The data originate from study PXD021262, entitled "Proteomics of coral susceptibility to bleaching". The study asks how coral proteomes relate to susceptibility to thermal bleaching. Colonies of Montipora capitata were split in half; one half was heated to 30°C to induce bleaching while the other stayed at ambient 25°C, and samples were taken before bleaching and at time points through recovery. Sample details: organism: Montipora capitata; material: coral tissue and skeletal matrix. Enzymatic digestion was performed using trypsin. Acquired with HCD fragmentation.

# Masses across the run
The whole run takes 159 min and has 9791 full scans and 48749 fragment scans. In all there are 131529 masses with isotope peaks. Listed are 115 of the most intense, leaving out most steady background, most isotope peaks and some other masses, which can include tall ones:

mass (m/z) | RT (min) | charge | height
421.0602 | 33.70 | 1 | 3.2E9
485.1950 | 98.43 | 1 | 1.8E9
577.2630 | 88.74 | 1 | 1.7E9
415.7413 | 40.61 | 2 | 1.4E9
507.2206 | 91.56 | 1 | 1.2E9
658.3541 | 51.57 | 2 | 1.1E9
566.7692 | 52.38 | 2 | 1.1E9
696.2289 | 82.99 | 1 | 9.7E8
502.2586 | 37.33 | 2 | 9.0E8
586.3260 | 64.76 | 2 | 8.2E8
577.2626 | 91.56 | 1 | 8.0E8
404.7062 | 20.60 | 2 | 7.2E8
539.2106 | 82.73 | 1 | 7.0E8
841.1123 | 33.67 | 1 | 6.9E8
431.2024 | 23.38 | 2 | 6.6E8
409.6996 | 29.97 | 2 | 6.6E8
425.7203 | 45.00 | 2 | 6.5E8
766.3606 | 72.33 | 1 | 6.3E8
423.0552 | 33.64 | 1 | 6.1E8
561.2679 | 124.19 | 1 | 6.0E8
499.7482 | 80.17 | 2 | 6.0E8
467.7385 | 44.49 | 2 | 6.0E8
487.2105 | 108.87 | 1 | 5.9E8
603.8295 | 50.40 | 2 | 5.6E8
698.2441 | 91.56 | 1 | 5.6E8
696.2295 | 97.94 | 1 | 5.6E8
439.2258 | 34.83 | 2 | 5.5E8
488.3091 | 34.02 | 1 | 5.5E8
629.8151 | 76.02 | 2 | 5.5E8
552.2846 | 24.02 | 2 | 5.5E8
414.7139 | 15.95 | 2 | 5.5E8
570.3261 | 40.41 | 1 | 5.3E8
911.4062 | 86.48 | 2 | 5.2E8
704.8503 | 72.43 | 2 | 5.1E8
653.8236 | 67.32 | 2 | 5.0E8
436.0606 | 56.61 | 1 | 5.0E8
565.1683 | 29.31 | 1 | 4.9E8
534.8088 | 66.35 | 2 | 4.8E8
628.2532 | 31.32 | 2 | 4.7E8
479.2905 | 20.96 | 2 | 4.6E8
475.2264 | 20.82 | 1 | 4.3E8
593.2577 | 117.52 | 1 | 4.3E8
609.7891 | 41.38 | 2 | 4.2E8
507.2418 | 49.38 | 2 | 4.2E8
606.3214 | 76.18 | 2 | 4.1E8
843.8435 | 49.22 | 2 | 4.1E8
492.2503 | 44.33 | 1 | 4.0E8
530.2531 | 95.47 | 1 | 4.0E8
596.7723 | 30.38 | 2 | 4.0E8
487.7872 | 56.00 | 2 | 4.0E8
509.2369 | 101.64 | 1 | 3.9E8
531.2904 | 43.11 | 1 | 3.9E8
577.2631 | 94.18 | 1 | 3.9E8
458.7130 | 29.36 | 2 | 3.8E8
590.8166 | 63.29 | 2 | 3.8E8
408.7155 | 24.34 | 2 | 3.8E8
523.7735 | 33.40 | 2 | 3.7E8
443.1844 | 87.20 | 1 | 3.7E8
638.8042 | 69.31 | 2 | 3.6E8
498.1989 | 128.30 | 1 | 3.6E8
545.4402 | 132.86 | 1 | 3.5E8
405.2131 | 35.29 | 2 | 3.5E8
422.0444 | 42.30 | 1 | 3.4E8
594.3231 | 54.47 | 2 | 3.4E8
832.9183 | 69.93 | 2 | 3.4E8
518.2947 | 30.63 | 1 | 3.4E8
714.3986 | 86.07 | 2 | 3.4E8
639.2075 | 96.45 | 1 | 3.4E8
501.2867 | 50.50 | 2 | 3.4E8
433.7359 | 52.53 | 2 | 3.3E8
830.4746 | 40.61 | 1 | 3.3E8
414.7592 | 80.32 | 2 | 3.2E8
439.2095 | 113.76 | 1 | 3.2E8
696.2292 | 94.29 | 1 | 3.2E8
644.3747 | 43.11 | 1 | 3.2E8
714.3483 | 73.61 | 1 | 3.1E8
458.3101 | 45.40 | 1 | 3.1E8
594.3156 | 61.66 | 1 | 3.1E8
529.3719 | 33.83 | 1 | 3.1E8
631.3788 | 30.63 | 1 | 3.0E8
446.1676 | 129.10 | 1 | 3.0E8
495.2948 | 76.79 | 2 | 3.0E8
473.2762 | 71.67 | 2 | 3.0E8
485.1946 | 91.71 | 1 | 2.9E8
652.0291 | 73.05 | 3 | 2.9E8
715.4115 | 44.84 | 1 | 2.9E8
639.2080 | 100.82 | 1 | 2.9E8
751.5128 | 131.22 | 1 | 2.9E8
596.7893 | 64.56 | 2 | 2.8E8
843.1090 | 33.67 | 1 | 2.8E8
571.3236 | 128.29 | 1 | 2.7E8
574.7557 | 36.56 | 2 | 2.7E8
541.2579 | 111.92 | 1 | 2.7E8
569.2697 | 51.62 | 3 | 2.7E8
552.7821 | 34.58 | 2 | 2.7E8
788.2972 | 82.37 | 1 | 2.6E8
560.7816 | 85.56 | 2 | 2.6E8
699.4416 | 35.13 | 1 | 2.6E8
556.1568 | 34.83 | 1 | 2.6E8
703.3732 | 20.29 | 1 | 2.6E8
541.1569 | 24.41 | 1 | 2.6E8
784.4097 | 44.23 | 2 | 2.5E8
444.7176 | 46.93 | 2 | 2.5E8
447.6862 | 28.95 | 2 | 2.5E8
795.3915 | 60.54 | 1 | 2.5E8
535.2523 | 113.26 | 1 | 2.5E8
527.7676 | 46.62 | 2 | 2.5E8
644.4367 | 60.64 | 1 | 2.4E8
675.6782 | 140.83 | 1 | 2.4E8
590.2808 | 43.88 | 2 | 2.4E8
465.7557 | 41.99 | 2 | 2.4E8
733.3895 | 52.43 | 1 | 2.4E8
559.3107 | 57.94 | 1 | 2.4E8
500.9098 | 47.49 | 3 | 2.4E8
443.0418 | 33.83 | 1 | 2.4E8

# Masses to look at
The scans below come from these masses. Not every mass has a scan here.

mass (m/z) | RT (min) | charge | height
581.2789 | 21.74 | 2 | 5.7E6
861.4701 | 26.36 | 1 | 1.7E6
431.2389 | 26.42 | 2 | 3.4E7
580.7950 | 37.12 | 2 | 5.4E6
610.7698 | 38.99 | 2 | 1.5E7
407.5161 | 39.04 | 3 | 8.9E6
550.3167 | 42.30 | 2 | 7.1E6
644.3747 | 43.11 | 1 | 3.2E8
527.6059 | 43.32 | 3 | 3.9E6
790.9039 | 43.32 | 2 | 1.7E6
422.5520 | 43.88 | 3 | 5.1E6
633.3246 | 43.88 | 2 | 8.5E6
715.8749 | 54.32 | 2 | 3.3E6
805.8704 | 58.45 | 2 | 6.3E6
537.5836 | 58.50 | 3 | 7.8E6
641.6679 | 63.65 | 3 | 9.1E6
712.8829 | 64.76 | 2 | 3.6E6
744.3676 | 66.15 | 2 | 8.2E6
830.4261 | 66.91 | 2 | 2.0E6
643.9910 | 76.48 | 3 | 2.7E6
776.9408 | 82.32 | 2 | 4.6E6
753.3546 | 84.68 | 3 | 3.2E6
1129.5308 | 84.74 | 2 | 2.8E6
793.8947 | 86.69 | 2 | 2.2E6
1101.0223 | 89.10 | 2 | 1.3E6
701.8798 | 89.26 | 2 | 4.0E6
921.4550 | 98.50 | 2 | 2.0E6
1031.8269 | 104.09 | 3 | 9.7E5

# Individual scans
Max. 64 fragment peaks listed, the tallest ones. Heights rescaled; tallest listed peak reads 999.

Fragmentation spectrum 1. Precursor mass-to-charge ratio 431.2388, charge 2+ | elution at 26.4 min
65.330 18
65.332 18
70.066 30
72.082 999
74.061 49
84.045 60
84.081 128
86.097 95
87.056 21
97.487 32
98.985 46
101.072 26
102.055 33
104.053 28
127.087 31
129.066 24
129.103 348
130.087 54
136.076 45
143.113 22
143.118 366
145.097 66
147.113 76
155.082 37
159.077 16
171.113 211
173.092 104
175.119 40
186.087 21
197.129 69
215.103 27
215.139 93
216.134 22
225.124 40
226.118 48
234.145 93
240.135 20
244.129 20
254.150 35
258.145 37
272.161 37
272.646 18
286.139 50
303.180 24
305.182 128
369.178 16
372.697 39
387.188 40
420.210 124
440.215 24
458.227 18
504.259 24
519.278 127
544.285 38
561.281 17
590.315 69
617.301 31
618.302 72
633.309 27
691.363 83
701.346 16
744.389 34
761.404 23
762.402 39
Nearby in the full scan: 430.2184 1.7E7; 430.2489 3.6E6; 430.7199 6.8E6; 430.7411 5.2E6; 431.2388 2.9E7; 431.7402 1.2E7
Matched peaks: imm. V (72.082), imm. T (74.061), imm. K-NH3 (84.081), y1-H2O (129.103), y1-NH3 (130.087), a2 (143.118), internal-AT-CO (145.097), y1 (147.113), internal-AT-H2O (155.082), internal-AS (159.077), b2 (171.113), internal-AT (173.092), internal-VD (215.103), y2-H2O (216.134), internal-ATA-H2O (226.118), y2 (234.145), internal-ATA (244.129), b3-H2O (254.150), b3 (272.161), internal-AVD (286.139), y3 (305.182), y8-H2O(2+) (372.697), internal-TAVD (387.188), y4 (420.210), y5 (519.278), y6 (590.315), y7 (691.363), y8-H2O (744.389), y8 (762.402)
Proposed peptides: {"VATAVDASK": "99%"}

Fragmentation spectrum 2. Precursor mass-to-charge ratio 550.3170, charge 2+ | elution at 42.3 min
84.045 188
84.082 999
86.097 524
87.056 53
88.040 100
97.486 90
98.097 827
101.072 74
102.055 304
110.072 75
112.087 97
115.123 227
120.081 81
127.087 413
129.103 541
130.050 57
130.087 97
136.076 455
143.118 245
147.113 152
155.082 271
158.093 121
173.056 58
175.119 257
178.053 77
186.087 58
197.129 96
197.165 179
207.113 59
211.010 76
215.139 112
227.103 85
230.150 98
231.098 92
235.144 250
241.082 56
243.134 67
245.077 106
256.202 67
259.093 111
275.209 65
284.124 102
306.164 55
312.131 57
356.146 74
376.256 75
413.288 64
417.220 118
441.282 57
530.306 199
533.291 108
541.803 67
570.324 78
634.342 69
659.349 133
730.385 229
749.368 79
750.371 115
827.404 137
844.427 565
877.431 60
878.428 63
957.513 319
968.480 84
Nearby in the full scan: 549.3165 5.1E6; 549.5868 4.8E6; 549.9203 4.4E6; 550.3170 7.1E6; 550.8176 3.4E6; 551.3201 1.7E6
Matched peaks: imm. E-H2O (84.045), imm. L/I (86.097), imm. N (87.056), imm. E (102.055), imm. R-NH3 (112.087), a1 (115.123), y1-NH3 (158.093), y1 (175.119), b2 (256.202), a4 (413.288), y4 (417.220), b4 (441.282), y5 (530.306), precursor-NH3(2+) (541.803), b5 (570.324), y6 (659.349), y7 (730.385), y8-NH3 (827.404), y8 (844.427), y9 (957.513)
Proposed peptides: {"K(+14.02)LNAELANGR": "45%", "K(+14.02)LNAEIANGR": "45%"}

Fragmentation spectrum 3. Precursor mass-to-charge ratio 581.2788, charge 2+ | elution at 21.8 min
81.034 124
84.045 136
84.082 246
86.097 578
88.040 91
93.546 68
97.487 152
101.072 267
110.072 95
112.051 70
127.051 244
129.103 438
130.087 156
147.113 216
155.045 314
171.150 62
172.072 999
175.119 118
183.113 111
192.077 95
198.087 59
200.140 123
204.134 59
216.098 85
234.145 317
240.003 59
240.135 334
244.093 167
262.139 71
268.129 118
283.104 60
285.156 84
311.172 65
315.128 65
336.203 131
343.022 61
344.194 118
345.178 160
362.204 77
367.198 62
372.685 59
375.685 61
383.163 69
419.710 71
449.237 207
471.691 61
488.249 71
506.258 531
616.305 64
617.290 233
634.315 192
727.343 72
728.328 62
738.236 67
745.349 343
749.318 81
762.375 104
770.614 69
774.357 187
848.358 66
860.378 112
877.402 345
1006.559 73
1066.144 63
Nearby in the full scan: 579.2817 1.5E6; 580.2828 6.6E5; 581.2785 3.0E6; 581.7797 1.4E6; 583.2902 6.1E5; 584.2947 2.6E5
Matched peaks: imm. Q-NH3 (84.045), imm. K-NH3 (84.082), imm. L/I (86.097), imm. D (88.040), imm. Q (101.072), y1-H2O (129.103), y1-NH3 (130.087), y1 (147.113), b2-NH3 (155.045), b2 (172.072), internal-SQ-H2O (198.087), internal-SQ (216.098), y2 (234.145), internal-DQ (244.093), b3-NH3 (268.129), b3 (285.156), y3-H2O (344.194), y3-NH3 (345.178), y3 (362.204), y7-H2O(2+) (372.685), y4 (449.237), y5-H2O (488.249), y5 (506.258), y6-H2O (616.305), y6-NH3 (617.290), y6 (634.315), y7-NH3 (745.349), y7 (762.375), y8-NH3 (860.378), y8 (877.402)
Proposed peptides: {"GNLDQQGSQSK": "99%"}

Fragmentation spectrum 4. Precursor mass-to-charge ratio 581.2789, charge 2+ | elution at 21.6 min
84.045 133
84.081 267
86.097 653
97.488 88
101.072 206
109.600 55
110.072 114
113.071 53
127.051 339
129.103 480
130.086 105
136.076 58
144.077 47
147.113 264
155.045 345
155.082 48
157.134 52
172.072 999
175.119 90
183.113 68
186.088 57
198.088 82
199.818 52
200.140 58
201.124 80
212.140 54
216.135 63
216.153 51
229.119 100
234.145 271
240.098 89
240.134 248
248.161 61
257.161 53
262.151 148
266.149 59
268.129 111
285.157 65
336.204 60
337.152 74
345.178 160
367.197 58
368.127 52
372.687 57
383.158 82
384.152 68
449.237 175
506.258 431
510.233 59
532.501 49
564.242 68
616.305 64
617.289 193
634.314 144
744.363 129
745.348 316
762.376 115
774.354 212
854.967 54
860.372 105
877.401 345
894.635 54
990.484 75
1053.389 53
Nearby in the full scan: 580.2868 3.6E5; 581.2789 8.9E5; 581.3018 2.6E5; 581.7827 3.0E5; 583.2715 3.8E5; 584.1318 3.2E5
Same precursor as scan 3 and at about the same time. Shared peaks include scan 3's b3, y1, y2, y4, y5, y6, y7 and y8.
Matched peaks: imm. Q-NH3 (84.045), imm. K-NH3 (84.081), imm. L/I (86.097), imm. Q (101.072), y1-H2O (129.103), y1-NH3 (130.086), a2 (144.077), y1 (147.113), b2-NH3 (155.045), b2 (172.072), internal-QG (186.088), internal-LD-CO (201.124), y2-H2O (216.135), internal-LD (229.119), y2 (234.145), a3 (257.161), b3-NH3 (268.129), b3 (285.157), y3-NH3 (345.178), y7-H2O(2+) (372.687), b4-NH3 (383.158), y4 (449.237), y5 (506.258), b5-H2O (510.233), y6-H2O (616.305), y6-NH3 (617.289), y6 (634.314), y7-H2O (744.363), y7-NH3 (745.348), y7 (762.376), y8-NH3 (860.372), y8 (877.401), y9 (990.484)
Proposed peptides: {"GNLDQQGSQSK": "99%"}

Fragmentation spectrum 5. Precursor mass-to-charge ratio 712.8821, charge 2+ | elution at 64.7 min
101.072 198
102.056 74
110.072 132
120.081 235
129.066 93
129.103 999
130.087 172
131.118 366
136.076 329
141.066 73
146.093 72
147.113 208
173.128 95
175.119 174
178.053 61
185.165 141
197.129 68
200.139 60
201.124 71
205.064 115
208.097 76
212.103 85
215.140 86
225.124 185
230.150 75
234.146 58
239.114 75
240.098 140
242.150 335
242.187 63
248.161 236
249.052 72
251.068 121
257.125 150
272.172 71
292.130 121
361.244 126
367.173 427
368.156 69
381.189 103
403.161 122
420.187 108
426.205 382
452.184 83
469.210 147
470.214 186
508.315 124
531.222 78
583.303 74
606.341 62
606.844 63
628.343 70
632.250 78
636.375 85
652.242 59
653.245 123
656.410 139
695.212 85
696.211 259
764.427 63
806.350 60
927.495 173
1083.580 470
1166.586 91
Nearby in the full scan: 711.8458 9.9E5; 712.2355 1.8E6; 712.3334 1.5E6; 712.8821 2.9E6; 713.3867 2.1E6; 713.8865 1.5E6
Matched peaks: imm. Q (101.072), imm. F (120.081), y1-H2O (129.103), y1-NH3 (130.087), imm. Y (136.076), y1 (147.113), b2-NH3 (225.124), y2-H2O (230.150), b2 (242.150), y2 (248.161), y3 (361.244), internal-QQY (420.187), y4 (508.315), y9-H2O(2+) (583.303), y5 (636.375), y6 (764.427), y7 (927.495), y9-NH3 (1166.586)
Proposed peptides: {"LQQQYQQFLTK": "99%"}

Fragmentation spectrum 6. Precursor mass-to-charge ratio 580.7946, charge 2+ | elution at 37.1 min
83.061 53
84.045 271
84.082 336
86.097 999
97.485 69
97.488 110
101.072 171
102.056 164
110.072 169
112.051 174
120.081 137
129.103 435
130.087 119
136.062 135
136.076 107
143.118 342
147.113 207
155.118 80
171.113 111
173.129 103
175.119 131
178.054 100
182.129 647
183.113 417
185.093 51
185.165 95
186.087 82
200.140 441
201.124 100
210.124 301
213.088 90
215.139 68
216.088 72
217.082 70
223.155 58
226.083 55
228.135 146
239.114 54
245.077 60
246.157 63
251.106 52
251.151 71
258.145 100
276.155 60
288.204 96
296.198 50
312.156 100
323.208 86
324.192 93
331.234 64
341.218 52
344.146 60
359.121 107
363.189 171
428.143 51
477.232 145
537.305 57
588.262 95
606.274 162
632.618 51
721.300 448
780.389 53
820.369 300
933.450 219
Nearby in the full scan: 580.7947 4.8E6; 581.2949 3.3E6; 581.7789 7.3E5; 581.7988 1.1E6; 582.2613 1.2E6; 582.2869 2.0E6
Matched peaks: imm. E-H2O (84.045), imm. K-NH3 (84.082), imm. L/I (86.097), a1 (101.072), imm. E (102.056), y1-H2O (129.103), y1-NH3 (130.087), y1 (147.113), a2 (200.140), b2-H2O (210.124), internal-SE (217.082), b2 (228.135), internal-DE (245.077), y2-H2O (258.145), y2 (276.155), b3-H2O (323.208), b3-NH3 (324.192), b3 (341.218), internal-VDE (344.146), internal-DEN (359.121), y3 (363.189), y4 (477.232), b5-H2O (537.305), y5-H2O (588.262), y5 (606.274), y6 (721.300), b7-H2O (780.389), y7 (820.369), y8 (933.450)
Proposed peptides: {"QVLVDENSEK": "99%"}

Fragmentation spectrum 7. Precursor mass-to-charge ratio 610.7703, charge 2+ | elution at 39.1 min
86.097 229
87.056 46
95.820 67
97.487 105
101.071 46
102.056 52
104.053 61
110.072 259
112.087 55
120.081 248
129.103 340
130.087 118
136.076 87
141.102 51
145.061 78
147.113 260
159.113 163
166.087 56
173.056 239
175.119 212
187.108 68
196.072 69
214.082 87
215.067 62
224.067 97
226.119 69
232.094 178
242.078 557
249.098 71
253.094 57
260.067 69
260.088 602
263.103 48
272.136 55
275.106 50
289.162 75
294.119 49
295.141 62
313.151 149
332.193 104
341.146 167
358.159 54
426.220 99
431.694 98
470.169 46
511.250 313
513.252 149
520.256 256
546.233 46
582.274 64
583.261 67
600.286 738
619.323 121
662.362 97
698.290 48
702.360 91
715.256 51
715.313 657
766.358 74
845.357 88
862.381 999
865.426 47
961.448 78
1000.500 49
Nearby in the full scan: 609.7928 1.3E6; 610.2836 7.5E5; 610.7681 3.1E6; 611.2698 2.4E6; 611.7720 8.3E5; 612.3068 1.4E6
Matched peaks: imm. N (87.056), imm. H (110.072), imm. R-NH3 (112.087), imm. F (120.081), a2 (145.061), internal-SV-CO (159.113), b2 (173.056), y1 (175.119), internal-SV (187.108), a3 (232.094), b3-H2O (242.078), b3 (260.088), internal-FD (263.103), y2-NH3 (272.136), y2 (289.162), b4-H2O (341.146), y6(2+) (358.159), y3 (426.220), y7(2+) (431.694), y4 (513.252), y5-H2O (582.274), y5-NH3 (583.261), y5 (600.286), y6-NH3 (698.290), y6 (715.313), y7-NH3 (845.357), y7 (862.381), y8 (961.448)
Proposed peptides: {"DGSVFDSSHNR": "99%"}

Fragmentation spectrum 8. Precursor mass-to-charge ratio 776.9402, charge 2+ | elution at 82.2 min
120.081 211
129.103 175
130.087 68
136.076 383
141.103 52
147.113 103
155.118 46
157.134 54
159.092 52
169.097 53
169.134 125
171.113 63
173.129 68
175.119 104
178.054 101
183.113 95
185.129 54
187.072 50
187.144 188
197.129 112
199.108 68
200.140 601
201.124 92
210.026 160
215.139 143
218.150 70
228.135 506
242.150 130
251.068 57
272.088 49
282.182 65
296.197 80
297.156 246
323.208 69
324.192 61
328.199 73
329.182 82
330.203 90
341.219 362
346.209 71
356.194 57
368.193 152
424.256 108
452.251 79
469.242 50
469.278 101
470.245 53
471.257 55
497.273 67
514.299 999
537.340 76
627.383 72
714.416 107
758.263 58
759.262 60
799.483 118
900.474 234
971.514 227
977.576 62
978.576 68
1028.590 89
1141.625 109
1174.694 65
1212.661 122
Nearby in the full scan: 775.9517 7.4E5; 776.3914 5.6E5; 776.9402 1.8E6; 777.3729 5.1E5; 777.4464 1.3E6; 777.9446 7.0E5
Matched peaks: y1-H2O (129.103), y1-NH3 (130.087), internal-PA-CO (141.103), y1 (147.113), internal-LA-CO (157.134), internal-PA (169.097), internal-GL (171.113), internal-LA (185.129), internal-GE (187.072), a2 (200.140), y2-NH3 (201.124), y2 (218.150), b2 (228.135), internal-LAG (242.150), internal-LPA (282.182), internal-PAQ (297.156), b3-H2O (323.208), b3-NH3 (324.192), y3-H2O (328.199), y3-NH3 (329.182), b3 (341.219), y3 (346.209), internal-PAQA (368.193), b5-NH3 (452.251), b5 (469.278), y5-NH3 (497.273), y5 (514.299), y6 (627.383), y7 (714.416), y9 (900.474), y10 (971.514), y12 (1141.625), y13 (1212.661)
Proposed peptides: {"NLLAGLAGESLPAQAK": "99%"}

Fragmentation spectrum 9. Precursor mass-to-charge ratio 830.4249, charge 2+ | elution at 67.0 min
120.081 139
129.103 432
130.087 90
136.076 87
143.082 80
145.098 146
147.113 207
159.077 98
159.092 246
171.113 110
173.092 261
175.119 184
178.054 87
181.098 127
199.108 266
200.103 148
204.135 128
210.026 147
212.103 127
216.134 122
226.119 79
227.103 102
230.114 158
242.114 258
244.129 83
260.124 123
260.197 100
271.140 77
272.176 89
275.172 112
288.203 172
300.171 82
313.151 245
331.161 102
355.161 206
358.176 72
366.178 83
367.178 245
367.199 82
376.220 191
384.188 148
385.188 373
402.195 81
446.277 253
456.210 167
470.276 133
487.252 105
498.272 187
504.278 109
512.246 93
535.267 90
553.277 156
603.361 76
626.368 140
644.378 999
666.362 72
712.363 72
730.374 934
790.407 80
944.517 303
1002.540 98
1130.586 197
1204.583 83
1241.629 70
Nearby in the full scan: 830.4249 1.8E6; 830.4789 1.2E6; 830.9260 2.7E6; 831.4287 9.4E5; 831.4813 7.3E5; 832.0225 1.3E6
Matched peaks: y1-H2O (129.103), y1-NH3 (130.087), a2 (145.098), y1 (147.113), imm. W (159.092), b2 (173.092), y2 (204.135), internal-ASA-H2O (212.103), internal-ASA (230.114), b3-H2O (242.114), b3 (260.124), internal-AAQ (271.140), y3 (275.172), b4-H2O (313.151), b4 (331.161), internal-PEQ (355.161), internal-SAAQ (358.176), y4 (376.220), b5-H2O (384.188), b5 (402.195), internal-TPEQ (456.210), y5-NH3 (487.252), internal-WLTP (498.272), y5 (504.278), b6-H2O (512.246), y7-H2O (712.363), y7 (730.374), y10 (1130.586), y11-NH3 (1241.629)
Proposed peptides: {"TASAAQWLTPEQTAGK": "99%"}

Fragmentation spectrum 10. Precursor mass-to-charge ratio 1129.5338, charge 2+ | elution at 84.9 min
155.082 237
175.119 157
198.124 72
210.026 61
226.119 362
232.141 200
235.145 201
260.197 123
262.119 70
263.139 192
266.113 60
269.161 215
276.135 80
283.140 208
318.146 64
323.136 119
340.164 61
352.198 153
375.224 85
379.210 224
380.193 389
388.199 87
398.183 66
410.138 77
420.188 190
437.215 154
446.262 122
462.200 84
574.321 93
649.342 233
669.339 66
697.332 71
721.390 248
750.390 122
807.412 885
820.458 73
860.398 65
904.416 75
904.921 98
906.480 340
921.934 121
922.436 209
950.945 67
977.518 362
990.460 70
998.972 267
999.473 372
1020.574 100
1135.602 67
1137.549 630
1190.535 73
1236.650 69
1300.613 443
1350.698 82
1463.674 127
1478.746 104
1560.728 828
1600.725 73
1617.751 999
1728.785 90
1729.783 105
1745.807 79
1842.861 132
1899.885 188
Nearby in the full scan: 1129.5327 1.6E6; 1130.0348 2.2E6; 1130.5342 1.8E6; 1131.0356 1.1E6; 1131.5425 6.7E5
Matched peaks: internal-PG (155.082), y1 (175.119), internal-PQ-CO (198.124), internal-PQ (226.119), y2 (232.141), b3 (262.119), internal-GPQ (283.140), internal-GPY (318.146), internal-GPQG (340.164), y3 (379.210), internal-PGPQ (380.193), b5-H2O (398.183), internal-PGPQG (437.215), y6 (649.342), y7 (750.390), y8 (807.412), y9 (906.480), y17(2+) (921.934), y17(2+) M+1 (922.436), y10 (977.518), y19-NH3(2+) (990.460), y19(2+) (998.972), y19(2+) M+1 (999.473), y11 (1137.549), y12 (1300.613), y13 (1463.674), y14 (1560.728), y15-NH3 (1600.725), y15 (1617.751), y16-NH3 (1728.785), y16-NH3 M+1 (1729.783), y16 (1745.807), y17 (1842.861), y18 (1899.885)
Proposed peptides: {"GGFPGPQGPYYC(+57.02)AVGTGNVFGR": "99%"}

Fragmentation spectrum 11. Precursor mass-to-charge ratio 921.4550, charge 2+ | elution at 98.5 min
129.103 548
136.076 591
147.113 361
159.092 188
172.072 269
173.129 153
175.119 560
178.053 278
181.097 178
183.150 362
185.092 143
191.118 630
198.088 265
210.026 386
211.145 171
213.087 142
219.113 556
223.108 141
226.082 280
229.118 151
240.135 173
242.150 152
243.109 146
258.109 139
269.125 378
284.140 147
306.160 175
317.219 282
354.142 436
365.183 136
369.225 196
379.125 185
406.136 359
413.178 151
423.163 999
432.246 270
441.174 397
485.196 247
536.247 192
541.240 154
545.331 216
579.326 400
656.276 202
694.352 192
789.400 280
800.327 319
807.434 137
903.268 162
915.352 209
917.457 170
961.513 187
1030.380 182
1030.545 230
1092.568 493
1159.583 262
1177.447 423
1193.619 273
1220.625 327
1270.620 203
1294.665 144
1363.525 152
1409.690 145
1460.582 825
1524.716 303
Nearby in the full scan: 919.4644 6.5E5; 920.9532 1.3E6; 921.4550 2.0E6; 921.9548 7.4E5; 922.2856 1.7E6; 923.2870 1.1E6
Matched peaks: imm. Y (136.076), y1 (175.119), a2 (191.118), b2 (219.113), y4 (579.326), y5 (694.352), y6 (807.434), y9 (1092.568), y10 (1193.619), y11 (1294.665), y12 (1409.690), y13 (1524.716)
Proposed peptides: {"AFVDDTTGDLLDQLYR": "99%"}

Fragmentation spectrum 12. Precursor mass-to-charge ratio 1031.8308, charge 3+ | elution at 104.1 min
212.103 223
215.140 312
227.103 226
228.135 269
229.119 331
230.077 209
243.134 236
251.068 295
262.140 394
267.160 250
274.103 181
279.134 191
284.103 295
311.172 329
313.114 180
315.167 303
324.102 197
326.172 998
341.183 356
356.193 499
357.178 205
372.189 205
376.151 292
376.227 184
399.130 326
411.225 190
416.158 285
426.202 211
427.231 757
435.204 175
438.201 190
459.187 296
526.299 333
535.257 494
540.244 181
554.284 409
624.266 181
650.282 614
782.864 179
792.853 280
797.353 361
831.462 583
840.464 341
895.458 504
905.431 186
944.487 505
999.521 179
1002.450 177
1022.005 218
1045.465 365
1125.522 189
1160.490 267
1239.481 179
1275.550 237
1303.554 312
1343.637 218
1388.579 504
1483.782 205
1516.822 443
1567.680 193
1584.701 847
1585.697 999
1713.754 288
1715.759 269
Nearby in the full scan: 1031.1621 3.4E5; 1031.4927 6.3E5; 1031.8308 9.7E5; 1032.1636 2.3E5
Matched peaks: b2 (228.135), y2 (262.140), internal-NPV (311.172), internal-SNI (315.167), internal-PVE (326.172), b3 (356.193), internal-AVSN (372.189), internal-DNPV (426.202), b4 (427.231), b5 (526.299), y4 (535.257), internal-PVNND (540.244), y5 (650.282), y13(2+) (792.853), y6 (797.353), b8 (840.464), y8 (1045.465), y9 (1160.490), y11 (1388.579), y13-NH3 (1567.680), y13 (1584.701), y13 M+1 (1585.697), y14 (1713.754)
Proposed peptides: {"NIQAVSNILDNPVEPVNNDTFFDC(+57.02)LDK via the M+2 peak": "85%", "NIQAVSNILDN(+0.98)PVEPVNNDTFFDC(+57.02)LDK via the M+1 peak": "10%"}

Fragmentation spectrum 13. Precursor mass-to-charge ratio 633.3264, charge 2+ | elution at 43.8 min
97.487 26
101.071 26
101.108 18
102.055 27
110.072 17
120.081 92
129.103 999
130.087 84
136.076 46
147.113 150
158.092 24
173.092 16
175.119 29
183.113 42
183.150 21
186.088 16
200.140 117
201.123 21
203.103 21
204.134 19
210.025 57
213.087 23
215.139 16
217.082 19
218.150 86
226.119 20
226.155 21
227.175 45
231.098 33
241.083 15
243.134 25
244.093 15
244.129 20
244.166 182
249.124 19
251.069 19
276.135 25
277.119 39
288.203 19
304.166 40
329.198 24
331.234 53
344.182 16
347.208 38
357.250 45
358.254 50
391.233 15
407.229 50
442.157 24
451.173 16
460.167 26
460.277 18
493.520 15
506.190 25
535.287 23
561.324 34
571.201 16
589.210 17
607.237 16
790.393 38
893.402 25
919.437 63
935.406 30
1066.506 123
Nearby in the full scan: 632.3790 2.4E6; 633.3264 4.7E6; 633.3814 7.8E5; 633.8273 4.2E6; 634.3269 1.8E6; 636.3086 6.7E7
Matched peaks: imm. K (101.108), imm. E (102.055), imm. F (120.081), y1-H2O (129.103), y1-NH3 (130.087), y1 (147.113), b2-NH3 (183.113), b2 (200.140), y2-NH3 (201.123), y2 (218.150), b3-H2O (329.198), y3 (331.234), internal-TEI (344.182), b3 (347.208), internal-ENDT (460.167), y4 (460.277), internal-FEND (506.190), y5 (561.324), y7 (790.393), y8 (919.437), b8 (935.406), y9 (1066.506)
Proposed peptides: {"AKFENDTEIAK": "99%"}

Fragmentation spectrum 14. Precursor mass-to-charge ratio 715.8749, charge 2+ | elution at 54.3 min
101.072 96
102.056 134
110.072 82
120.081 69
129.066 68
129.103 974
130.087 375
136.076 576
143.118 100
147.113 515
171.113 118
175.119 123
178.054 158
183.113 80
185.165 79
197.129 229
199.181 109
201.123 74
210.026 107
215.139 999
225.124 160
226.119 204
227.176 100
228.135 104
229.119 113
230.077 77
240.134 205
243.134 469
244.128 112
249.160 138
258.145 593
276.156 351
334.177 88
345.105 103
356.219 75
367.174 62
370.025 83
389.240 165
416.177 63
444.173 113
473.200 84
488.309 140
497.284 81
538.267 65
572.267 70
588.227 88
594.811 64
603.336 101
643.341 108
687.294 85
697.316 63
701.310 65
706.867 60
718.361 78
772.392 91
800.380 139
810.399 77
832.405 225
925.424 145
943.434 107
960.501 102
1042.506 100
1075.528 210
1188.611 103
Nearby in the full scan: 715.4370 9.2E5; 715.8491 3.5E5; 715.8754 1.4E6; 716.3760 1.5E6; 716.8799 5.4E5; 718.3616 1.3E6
Matched peaks: -
Proposed peptides: unidentified

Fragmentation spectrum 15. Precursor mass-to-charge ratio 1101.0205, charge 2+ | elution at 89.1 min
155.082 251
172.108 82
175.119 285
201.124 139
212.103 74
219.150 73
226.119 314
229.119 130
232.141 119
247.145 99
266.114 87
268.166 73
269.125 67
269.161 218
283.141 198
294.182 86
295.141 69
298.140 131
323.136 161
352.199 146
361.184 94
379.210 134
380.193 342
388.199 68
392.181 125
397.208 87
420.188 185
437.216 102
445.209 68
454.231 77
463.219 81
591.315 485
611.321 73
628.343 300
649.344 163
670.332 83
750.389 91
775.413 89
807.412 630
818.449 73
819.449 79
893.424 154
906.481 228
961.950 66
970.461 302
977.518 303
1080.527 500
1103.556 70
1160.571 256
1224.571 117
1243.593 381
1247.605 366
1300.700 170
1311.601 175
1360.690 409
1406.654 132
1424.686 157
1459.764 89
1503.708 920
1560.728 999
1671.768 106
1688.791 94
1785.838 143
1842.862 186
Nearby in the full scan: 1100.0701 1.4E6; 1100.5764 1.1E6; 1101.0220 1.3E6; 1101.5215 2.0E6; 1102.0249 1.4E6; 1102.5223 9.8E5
Relative to scan 10, the neutral mass is about 57.03 Da lighter. The peaks in common include that scan's y1, y2, y3, y6, y7, y8, y9 and y10. Moved by the same mass: that scan's y11 to 1080.527, y12 to 1243.593, y13 to 1406.654, y14 to 1503.708, y15 to 1560.728.
Matched peaks: internal-PG (155.082), y1 (175.119), internal-VF-CO (219.150), internal-PQ (226.119), y2 (232.141), internal-VF (247.145), internal-GPQ (283.141), y3 (379.210), internal-PGPQ (380.193), internal-PGPQG (437.216), y6 (649.344), y7 (750.389), y8 (807.412), y17(2+) (893.424), y9 (906.481), y19-NH3(2+) (961.950), y19(2+) (970.461), y10 (977.518), y11 (1080.527), y12 (1243.593), y13 (1406.654), y14 (1503.708), y15 (1560.728), y16-NH3 (1671.768), y16 (1688.791), y17 (1785.838), y18 (1842.862)
Proposed peptides: {"GGFPGPQGPYYCAVGTGNVFGR": "99%"}

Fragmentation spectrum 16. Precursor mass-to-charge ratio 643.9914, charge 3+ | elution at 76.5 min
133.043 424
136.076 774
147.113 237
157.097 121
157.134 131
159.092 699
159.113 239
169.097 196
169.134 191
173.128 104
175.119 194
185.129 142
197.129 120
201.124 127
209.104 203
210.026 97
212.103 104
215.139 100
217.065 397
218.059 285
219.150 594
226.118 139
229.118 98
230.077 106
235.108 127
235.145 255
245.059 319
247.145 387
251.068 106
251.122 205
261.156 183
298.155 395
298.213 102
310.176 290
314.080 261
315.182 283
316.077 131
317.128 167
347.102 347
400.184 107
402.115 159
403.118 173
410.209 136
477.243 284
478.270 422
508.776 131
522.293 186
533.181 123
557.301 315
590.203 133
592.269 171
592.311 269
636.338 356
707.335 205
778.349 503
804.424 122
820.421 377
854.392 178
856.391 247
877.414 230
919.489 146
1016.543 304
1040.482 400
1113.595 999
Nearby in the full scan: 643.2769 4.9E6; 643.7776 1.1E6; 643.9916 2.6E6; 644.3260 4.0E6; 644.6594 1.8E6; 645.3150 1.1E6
Matched peaks: imm. C(cam) (133.043), imm. Y (136.076), y1 (147.113), b2 (157.097), imm. W (159.092), y2 (310.176), b3 (317.128), internal-C(+57.02)GE (347.102), b7-H2O(2+) (400.184), y4 (478.270), y9(2+) (508.776), internal-PPVID (522.293), internal-C(+57.02)GEW (533.181), y10(2+) (557.301), y5 (592.311), internal-PPVIDN (636.338), y6 (707.335), y7 (820.421), y8 (919.489), y9 (1016.543), y10 (1113.595)
Proposed peptides: {"VGC(+57.02)GEWKPPVIDNPAYK": "99%"}

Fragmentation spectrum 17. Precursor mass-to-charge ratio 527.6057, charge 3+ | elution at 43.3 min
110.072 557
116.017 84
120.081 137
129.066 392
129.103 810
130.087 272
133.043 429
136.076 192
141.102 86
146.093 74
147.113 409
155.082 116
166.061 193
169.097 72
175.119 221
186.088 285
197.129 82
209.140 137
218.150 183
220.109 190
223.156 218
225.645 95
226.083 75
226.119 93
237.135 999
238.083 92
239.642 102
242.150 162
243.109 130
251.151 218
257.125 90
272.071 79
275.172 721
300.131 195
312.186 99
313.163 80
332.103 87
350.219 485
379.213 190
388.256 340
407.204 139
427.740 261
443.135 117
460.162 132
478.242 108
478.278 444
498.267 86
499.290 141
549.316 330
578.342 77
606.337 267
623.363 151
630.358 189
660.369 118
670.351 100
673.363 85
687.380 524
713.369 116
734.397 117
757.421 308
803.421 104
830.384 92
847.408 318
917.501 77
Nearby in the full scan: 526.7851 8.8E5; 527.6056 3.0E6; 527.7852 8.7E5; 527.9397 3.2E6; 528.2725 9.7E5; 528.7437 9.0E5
Matched peaks: imm. H (110.072), internal-AG (129.066), y1-H2O (129.103), y1-NH3 (130.087), imm. C(cam) (133.043), y1 (147.113), internal-GQ (186.088), a2 (209.140), y2 (218.150), internal-HL-CO (223.156), b2 (237.135), b4(2+) (239.642), internal-LQ (242.150), internal-NQ (243.109), internal-HL (251.151), internal-QAG (257.125), y3 (275.172), internal-GNQ (300.131), internal-C(+57.02)GN (332.103), b3 (350.219), internal-HLQ (379.213), y4 (388.256), internal-QC(+57.02)GN (460.162), b4 (478.278), y5-NH3 (499.290), b5 (549.316), a6 (578.342), b6 (606.337), y6 (630.358), y7-NH3 (670.351), y7 (687.380), b7 (734.397), y8-NH3 (830.384), y8 (847.408)
Proposed peptides: {"VHLQAGQC(+57.02)GNQIGAK": "50%", "VHIQAGQC(+57.02)GNQIGAK": "50%"}

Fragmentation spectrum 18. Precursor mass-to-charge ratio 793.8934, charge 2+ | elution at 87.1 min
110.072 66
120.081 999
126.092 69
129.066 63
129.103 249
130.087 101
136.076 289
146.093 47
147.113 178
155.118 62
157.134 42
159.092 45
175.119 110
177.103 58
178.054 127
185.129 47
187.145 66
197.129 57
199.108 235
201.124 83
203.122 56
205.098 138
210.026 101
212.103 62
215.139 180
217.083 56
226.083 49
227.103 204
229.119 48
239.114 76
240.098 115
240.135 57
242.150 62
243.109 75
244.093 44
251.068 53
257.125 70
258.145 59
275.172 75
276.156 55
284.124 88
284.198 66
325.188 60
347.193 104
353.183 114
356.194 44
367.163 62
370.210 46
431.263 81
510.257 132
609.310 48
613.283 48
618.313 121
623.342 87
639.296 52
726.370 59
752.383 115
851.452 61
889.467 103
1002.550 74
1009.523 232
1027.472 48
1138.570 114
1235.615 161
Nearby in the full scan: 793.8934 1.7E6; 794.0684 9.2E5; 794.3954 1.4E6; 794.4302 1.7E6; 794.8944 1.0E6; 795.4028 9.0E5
Matched peaks: -
Proposed peptides: none found

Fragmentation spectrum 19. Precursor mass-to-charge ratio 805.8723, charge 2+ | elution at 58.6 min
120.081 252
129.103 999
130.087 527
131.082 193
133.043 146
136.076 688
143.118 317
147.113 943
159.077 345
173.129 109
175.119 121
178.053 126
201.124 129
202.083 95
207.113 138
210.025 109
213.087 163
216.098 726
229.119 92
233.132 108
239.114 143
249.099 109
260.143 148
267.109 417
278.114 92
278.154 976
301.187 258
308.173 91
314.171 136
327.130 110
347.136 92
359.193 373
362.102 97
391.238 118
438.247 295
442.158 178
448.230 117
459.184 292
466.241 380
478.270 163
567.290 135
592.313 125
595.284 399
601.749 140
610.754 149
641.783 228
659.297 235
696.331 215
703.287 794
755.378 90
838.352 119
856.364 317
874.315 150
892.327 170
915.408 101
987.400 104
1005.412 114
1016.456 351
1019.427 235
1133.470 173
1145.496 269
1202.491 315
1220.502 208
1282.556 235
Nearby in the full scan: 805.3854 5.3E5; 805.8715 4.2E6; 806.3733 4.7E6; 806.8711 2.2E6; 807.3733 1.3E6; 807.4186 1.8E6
Matched peaks: y1-H2O (129.103), y1-NH3 (130.087), a2 (131.082), imm. C(cam) (133.043), imm. Y (136.076), y1 (147.113), b2 (159.077), internal-SI-CO (173.129), internal-SI (201.124), internal-NS (202.083), b3 (216.098), internal-HE-CO (239.114), internal-HE-H2O (249.099), y2-H2O (260.143), internal-HE (267.109), internal-YN (278.114), y2 (278.154), internal-GIH (308.173), y3 (391.238), a5 (438.247), b5-H2O (448.230), b5 (466.241), y4 (478.270), a6 (567.290), y5 (592.313), b6 (595.284), b11-H2O(2+) (601.749), b11(2+) (610.754), y10(2+) (641.783), b7 (696.331), y6 (755.378), b8-H2O (838.352), b8 (856.364), y7 (915.408), y8 (1016.456), b9 (1019.427), b10 (1133.470), y9 (1145.496), b11-H2O (1202.491), b11 (1220.502), y10 (1282.556)
Proposed peptides: {"SAGIHETC(+57.02)YNSIMK": "99%"}

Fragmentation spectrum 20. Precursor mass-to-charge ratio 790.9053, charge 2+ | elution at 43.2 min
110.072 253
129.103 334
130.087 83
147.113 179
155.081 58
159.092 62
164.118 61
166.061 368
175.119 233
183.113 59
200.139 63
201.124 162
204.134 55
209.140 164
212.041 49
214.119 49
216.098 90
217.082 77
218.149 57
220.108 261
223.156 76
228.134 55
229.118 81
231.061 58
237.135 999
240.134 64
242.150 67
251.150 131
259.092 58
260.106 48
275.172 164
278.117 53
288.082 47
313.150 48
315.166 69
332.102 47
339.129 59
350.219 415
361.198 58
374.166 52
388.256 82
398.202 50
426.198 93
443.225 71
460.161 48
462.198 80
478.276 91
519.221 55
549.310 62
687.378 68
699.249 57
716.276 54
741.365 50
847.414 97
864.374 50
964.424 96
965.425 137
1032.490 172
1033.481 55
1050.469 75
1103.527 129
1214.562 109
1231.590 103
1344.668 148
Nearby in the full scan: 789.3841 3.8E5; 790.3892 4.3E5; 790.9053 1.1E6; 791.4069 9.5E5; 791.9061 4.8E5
Matched peaks: imm. H (110.072), y1-H2O (129.103), y1-NH3 (130.087), y1 (147.113), y2-H2O (200.139), y2-NH3 (201.124), a2 (209.140), y2 (218.149), internal-HL-CO (223.156), b2 (237.135), internal-LQ (242.150), internal-HL (251.150), y3 (275.172), internal-C(+57.02)GN (332.102), b3 (350.219), y4 (388.256), internal-QC(+57.02)GN (460.161), b4 (478.276), b5 (549.310), y7 (687.378), y14(2+) (741.365), y8 (847.414), y10 (1032.490), y11 (1103.527), y12-NH3 (1214.562), y12 (1231.590), y13 (1344.668)
Proposed peptides: {"VHLQAGQC(+57.02)GNQIGAK": "50%", "VHIQAGQC(+57.02)GNQIGAK": "50%"}

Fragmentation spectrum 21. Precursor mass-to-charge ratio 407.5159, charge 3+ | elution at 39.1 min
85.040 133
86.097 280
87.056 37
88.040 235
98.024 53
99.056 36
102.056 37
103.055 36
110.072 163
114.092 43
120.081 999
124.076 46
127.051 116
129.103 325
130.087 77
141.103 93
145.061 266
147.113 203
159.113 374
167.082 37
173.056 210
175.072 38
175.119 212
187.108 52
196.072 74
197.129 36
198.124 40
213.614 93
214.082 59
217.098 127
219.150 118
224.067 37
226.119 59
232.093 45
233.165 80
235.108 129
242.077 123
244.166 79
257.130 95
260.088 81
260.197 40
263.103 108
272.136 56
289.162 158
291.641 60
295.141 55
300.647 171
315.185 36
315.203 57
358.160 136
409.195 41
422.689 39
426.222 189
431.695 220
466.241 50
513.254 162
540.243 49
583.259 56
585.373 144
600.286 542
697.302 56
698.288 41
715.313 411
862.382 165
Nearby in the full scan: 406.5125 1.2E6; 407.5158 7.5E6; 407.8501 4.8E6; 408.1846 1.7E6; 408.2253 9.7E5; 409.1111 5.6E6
The same neutral mass as scan 7, at another charge and at about the same time. Shared peaks include that scan's y2, y3, y4, y5, y6, y6(2+), y7 and y7(2+).
Matched peaks: imm. N (87.056), a1 (88.040), imm. H (110.072), imm. F (120.081), a2 (145.061), internal-SV-CO (159.113), b2 (173.056), internal-SS (175.072), y1 (175.119), internal-SV (187.108), y3(2+) (213.614), a3 (232.093), internal-FD-CO (235.108), b3-H2O (242.077), y4(2+) (257.130), b3 (260.088), internal-FD (263.103), y2-NH3 (272.136), y2 (289.162), y5-H2O(2+) (291.641), y5(2+) (300.647), y6(2+) (358.160), y3-NH3 (409.195), y7-H2O(2+) (422.689), y3 (426.222), y7(2+) (431.695), y4 (513.254), y5-NH3 (583.259), y5 (600.286), y6-H2O (697.302), y6-NH3 (698.288), y6 (715.313), y7 (862.382)
Proposed peptides: {"DGSVFDSSHNR": "99%"}

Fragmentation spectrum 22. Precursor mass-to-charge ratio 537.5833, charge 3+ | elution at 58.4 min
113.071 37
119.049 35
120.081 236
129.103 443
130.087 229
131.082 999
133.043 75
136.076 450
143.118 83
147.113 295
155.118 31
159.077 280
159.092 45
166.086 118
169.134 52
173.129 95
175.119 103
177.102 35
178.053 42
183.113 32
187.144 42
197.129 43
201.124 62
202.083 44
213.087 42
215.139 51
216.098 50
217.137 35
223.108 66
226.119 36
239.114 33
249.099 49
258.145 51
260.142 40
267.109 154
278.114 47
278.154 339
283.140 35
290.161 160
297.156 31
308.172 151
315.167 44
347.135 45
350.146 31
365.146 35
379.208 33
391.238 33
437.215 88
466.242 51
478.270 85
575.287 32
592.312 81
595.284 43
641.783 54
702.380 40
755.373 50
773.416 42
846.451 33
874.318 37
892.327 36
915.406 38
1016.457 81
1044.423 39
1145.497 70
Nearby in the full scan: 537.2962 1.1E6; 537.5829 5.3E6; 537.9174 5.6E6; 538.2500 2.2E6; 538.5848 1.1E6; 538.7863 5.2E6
The same neutral mass as scan 19, in a different charge state and at about the same time. Recurring here: that scan's y3, y4, y5, y6, y7, y8, y9 and y10(2+).
Matched peaks: y1-H2O (129.103), y1-NH3 (130.087), a2 (131.082), imm. C(cam) (133.043), imm. Y (136.076), y1 (147.113), b2 (159.077), internal-SI-CO (173.129), internal-SI-H2O (183.113), internal-SI (201.124), internal-NS (202.083), b3 (216.098), internal-HE-CO (239.114), internal-HE-H2O (249.099), y2-H2O (260.142), internal-HE (267.109), internal-YN (278.114), y2 (278.154), internal-NSI-H2O (297.156), internal-GIH (308.172), internal-NSI (315.167), internal-YNS-H2O (347.135), internal-YNS (365.146), internal-AGIH (379.208), y3 (391.238), internal-GIHE (437.215), b5 (466.242), y4 (478.270), y5-NH3 (575.287), y5 (592.312), b6 (595.284), y10(2+) (641.783), y6 (755.373), y7 (915.406), y8 (1016.457), y9 (1145.497)
Proposed peptides: {"SAGIHETC(+57.02)YNSIMK": "99%"}

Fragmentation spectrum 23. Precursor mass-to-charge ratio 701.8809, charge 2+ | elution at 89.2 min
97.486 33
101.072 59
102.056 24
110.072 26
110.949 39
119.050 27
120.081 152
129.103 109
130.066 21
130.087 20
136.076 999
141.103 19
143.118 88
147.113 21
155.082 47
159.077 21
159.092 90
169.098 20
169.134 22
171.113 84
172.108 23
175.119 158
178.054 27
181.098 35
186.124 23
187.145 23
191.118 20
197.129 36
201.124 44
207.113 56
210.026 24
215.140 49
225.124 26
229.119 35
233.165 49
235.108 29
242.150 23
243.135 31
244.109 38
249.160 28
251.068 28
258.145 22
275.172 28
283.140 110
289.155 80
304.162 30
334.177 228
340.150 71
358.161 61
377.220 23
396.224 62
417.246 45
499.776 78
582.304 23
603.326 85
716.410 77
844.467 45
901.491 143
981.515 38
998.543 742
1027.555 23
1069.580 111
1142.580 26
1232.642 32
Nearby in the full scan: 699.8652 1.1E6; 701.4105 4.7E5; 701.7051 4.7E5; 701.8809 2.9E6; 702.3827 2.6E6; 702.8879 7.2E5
Matched peaks: imm. Q (101.072), imm. Y (136.076), internal-AP-CO (141.103), a2 (143.118), internal-PG (155.082), imm. W (159.092), internal-AP (169.098), b2 (171.113), y1 (175.119), internal-YA-CO (207.113), internal-LQ(+0.98)-CO (215.140), internal-YA (235.108), internal-QL (242.150), internal-LQ(+0.98) (243.135), internal-PGQ (283.140), y2 (304.162), b3 (334.177), internal-PGQL (396.224), y3 (417.246), y8(2+) (499.776), internal-PGQLW (582.304), y4 (603.326), y5 (716.410), y6 (844.467), y7 (901.491), y8-NH3 (981.515), y8 (998.543), y9 (1069.580), y10 (1232.642)
Proposed peptides: {"GLYAPGQLWLQ(+0.98)R": "99%"}

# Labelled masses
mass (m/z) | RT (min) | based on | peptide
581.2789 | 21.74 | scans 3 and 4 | GNLDQQGSQSK
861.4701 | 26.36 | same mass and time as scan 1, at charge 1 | VATAVDASK
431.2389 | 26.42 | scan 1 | VATAVDASK
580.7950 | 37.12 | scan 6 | QVLVDENSEK
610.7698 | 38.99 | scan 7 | DGSVFDSSHNR
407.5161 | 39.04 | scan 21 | DGSVFDSSHNR
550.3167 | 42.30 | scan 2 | K(+14.02)LNAELANGR (I or L uncertain)
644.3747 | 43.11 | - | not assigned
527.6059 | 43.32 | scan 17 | VHLQAGQC(+57.02)GNQIGAK (I or L uncertain)
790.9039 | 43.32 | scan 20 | VHLQAGQC(+57.02)GNQIGAK (I or L uncertain)
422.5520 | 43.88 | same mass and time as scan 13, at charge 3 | AKFENDTEIAK
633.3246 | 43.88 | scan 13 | AKFENDTEIAK
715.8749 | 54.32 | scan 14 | not assigned
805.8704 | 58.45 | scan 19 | SAGIHETC(+57.02)YNSIMK
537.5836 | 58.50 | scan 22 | SAGIHETC(+57.02)YNSIMK
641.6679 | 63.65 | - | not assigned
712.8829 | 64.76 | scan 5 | LQQQYQQFLTK
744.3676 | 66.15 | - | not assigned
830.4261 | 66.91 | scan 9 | TASAAQWLTPEQTAGK
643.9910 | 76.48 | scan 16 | VGC(+57.02)GEWKPPVIDNPAYK
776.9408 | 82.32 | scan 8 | NLLAGLAGESLPAQAK
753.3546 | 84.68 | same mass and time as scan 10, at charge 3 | GGFPGPQGPYYC(+57.02)AVGTGNVFGR
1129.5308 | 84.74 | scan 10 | GGFPGPQGPYYC(+57.02)AVGTGNVFGR
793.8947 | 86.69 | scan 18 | not assigned
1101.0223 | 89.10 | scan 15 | GGFPGPQGPYYCAVGTGNVFGR
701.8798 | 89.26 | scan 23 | GLYAPGQLWLQ(+0.98)R
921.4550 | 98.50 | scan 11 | AFVDDTTGDLLDQLYR
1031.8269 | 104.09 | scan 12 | NIQAVSNILDNPVEPVNNDTFFDC(+57.02)LDK via the M+2 peak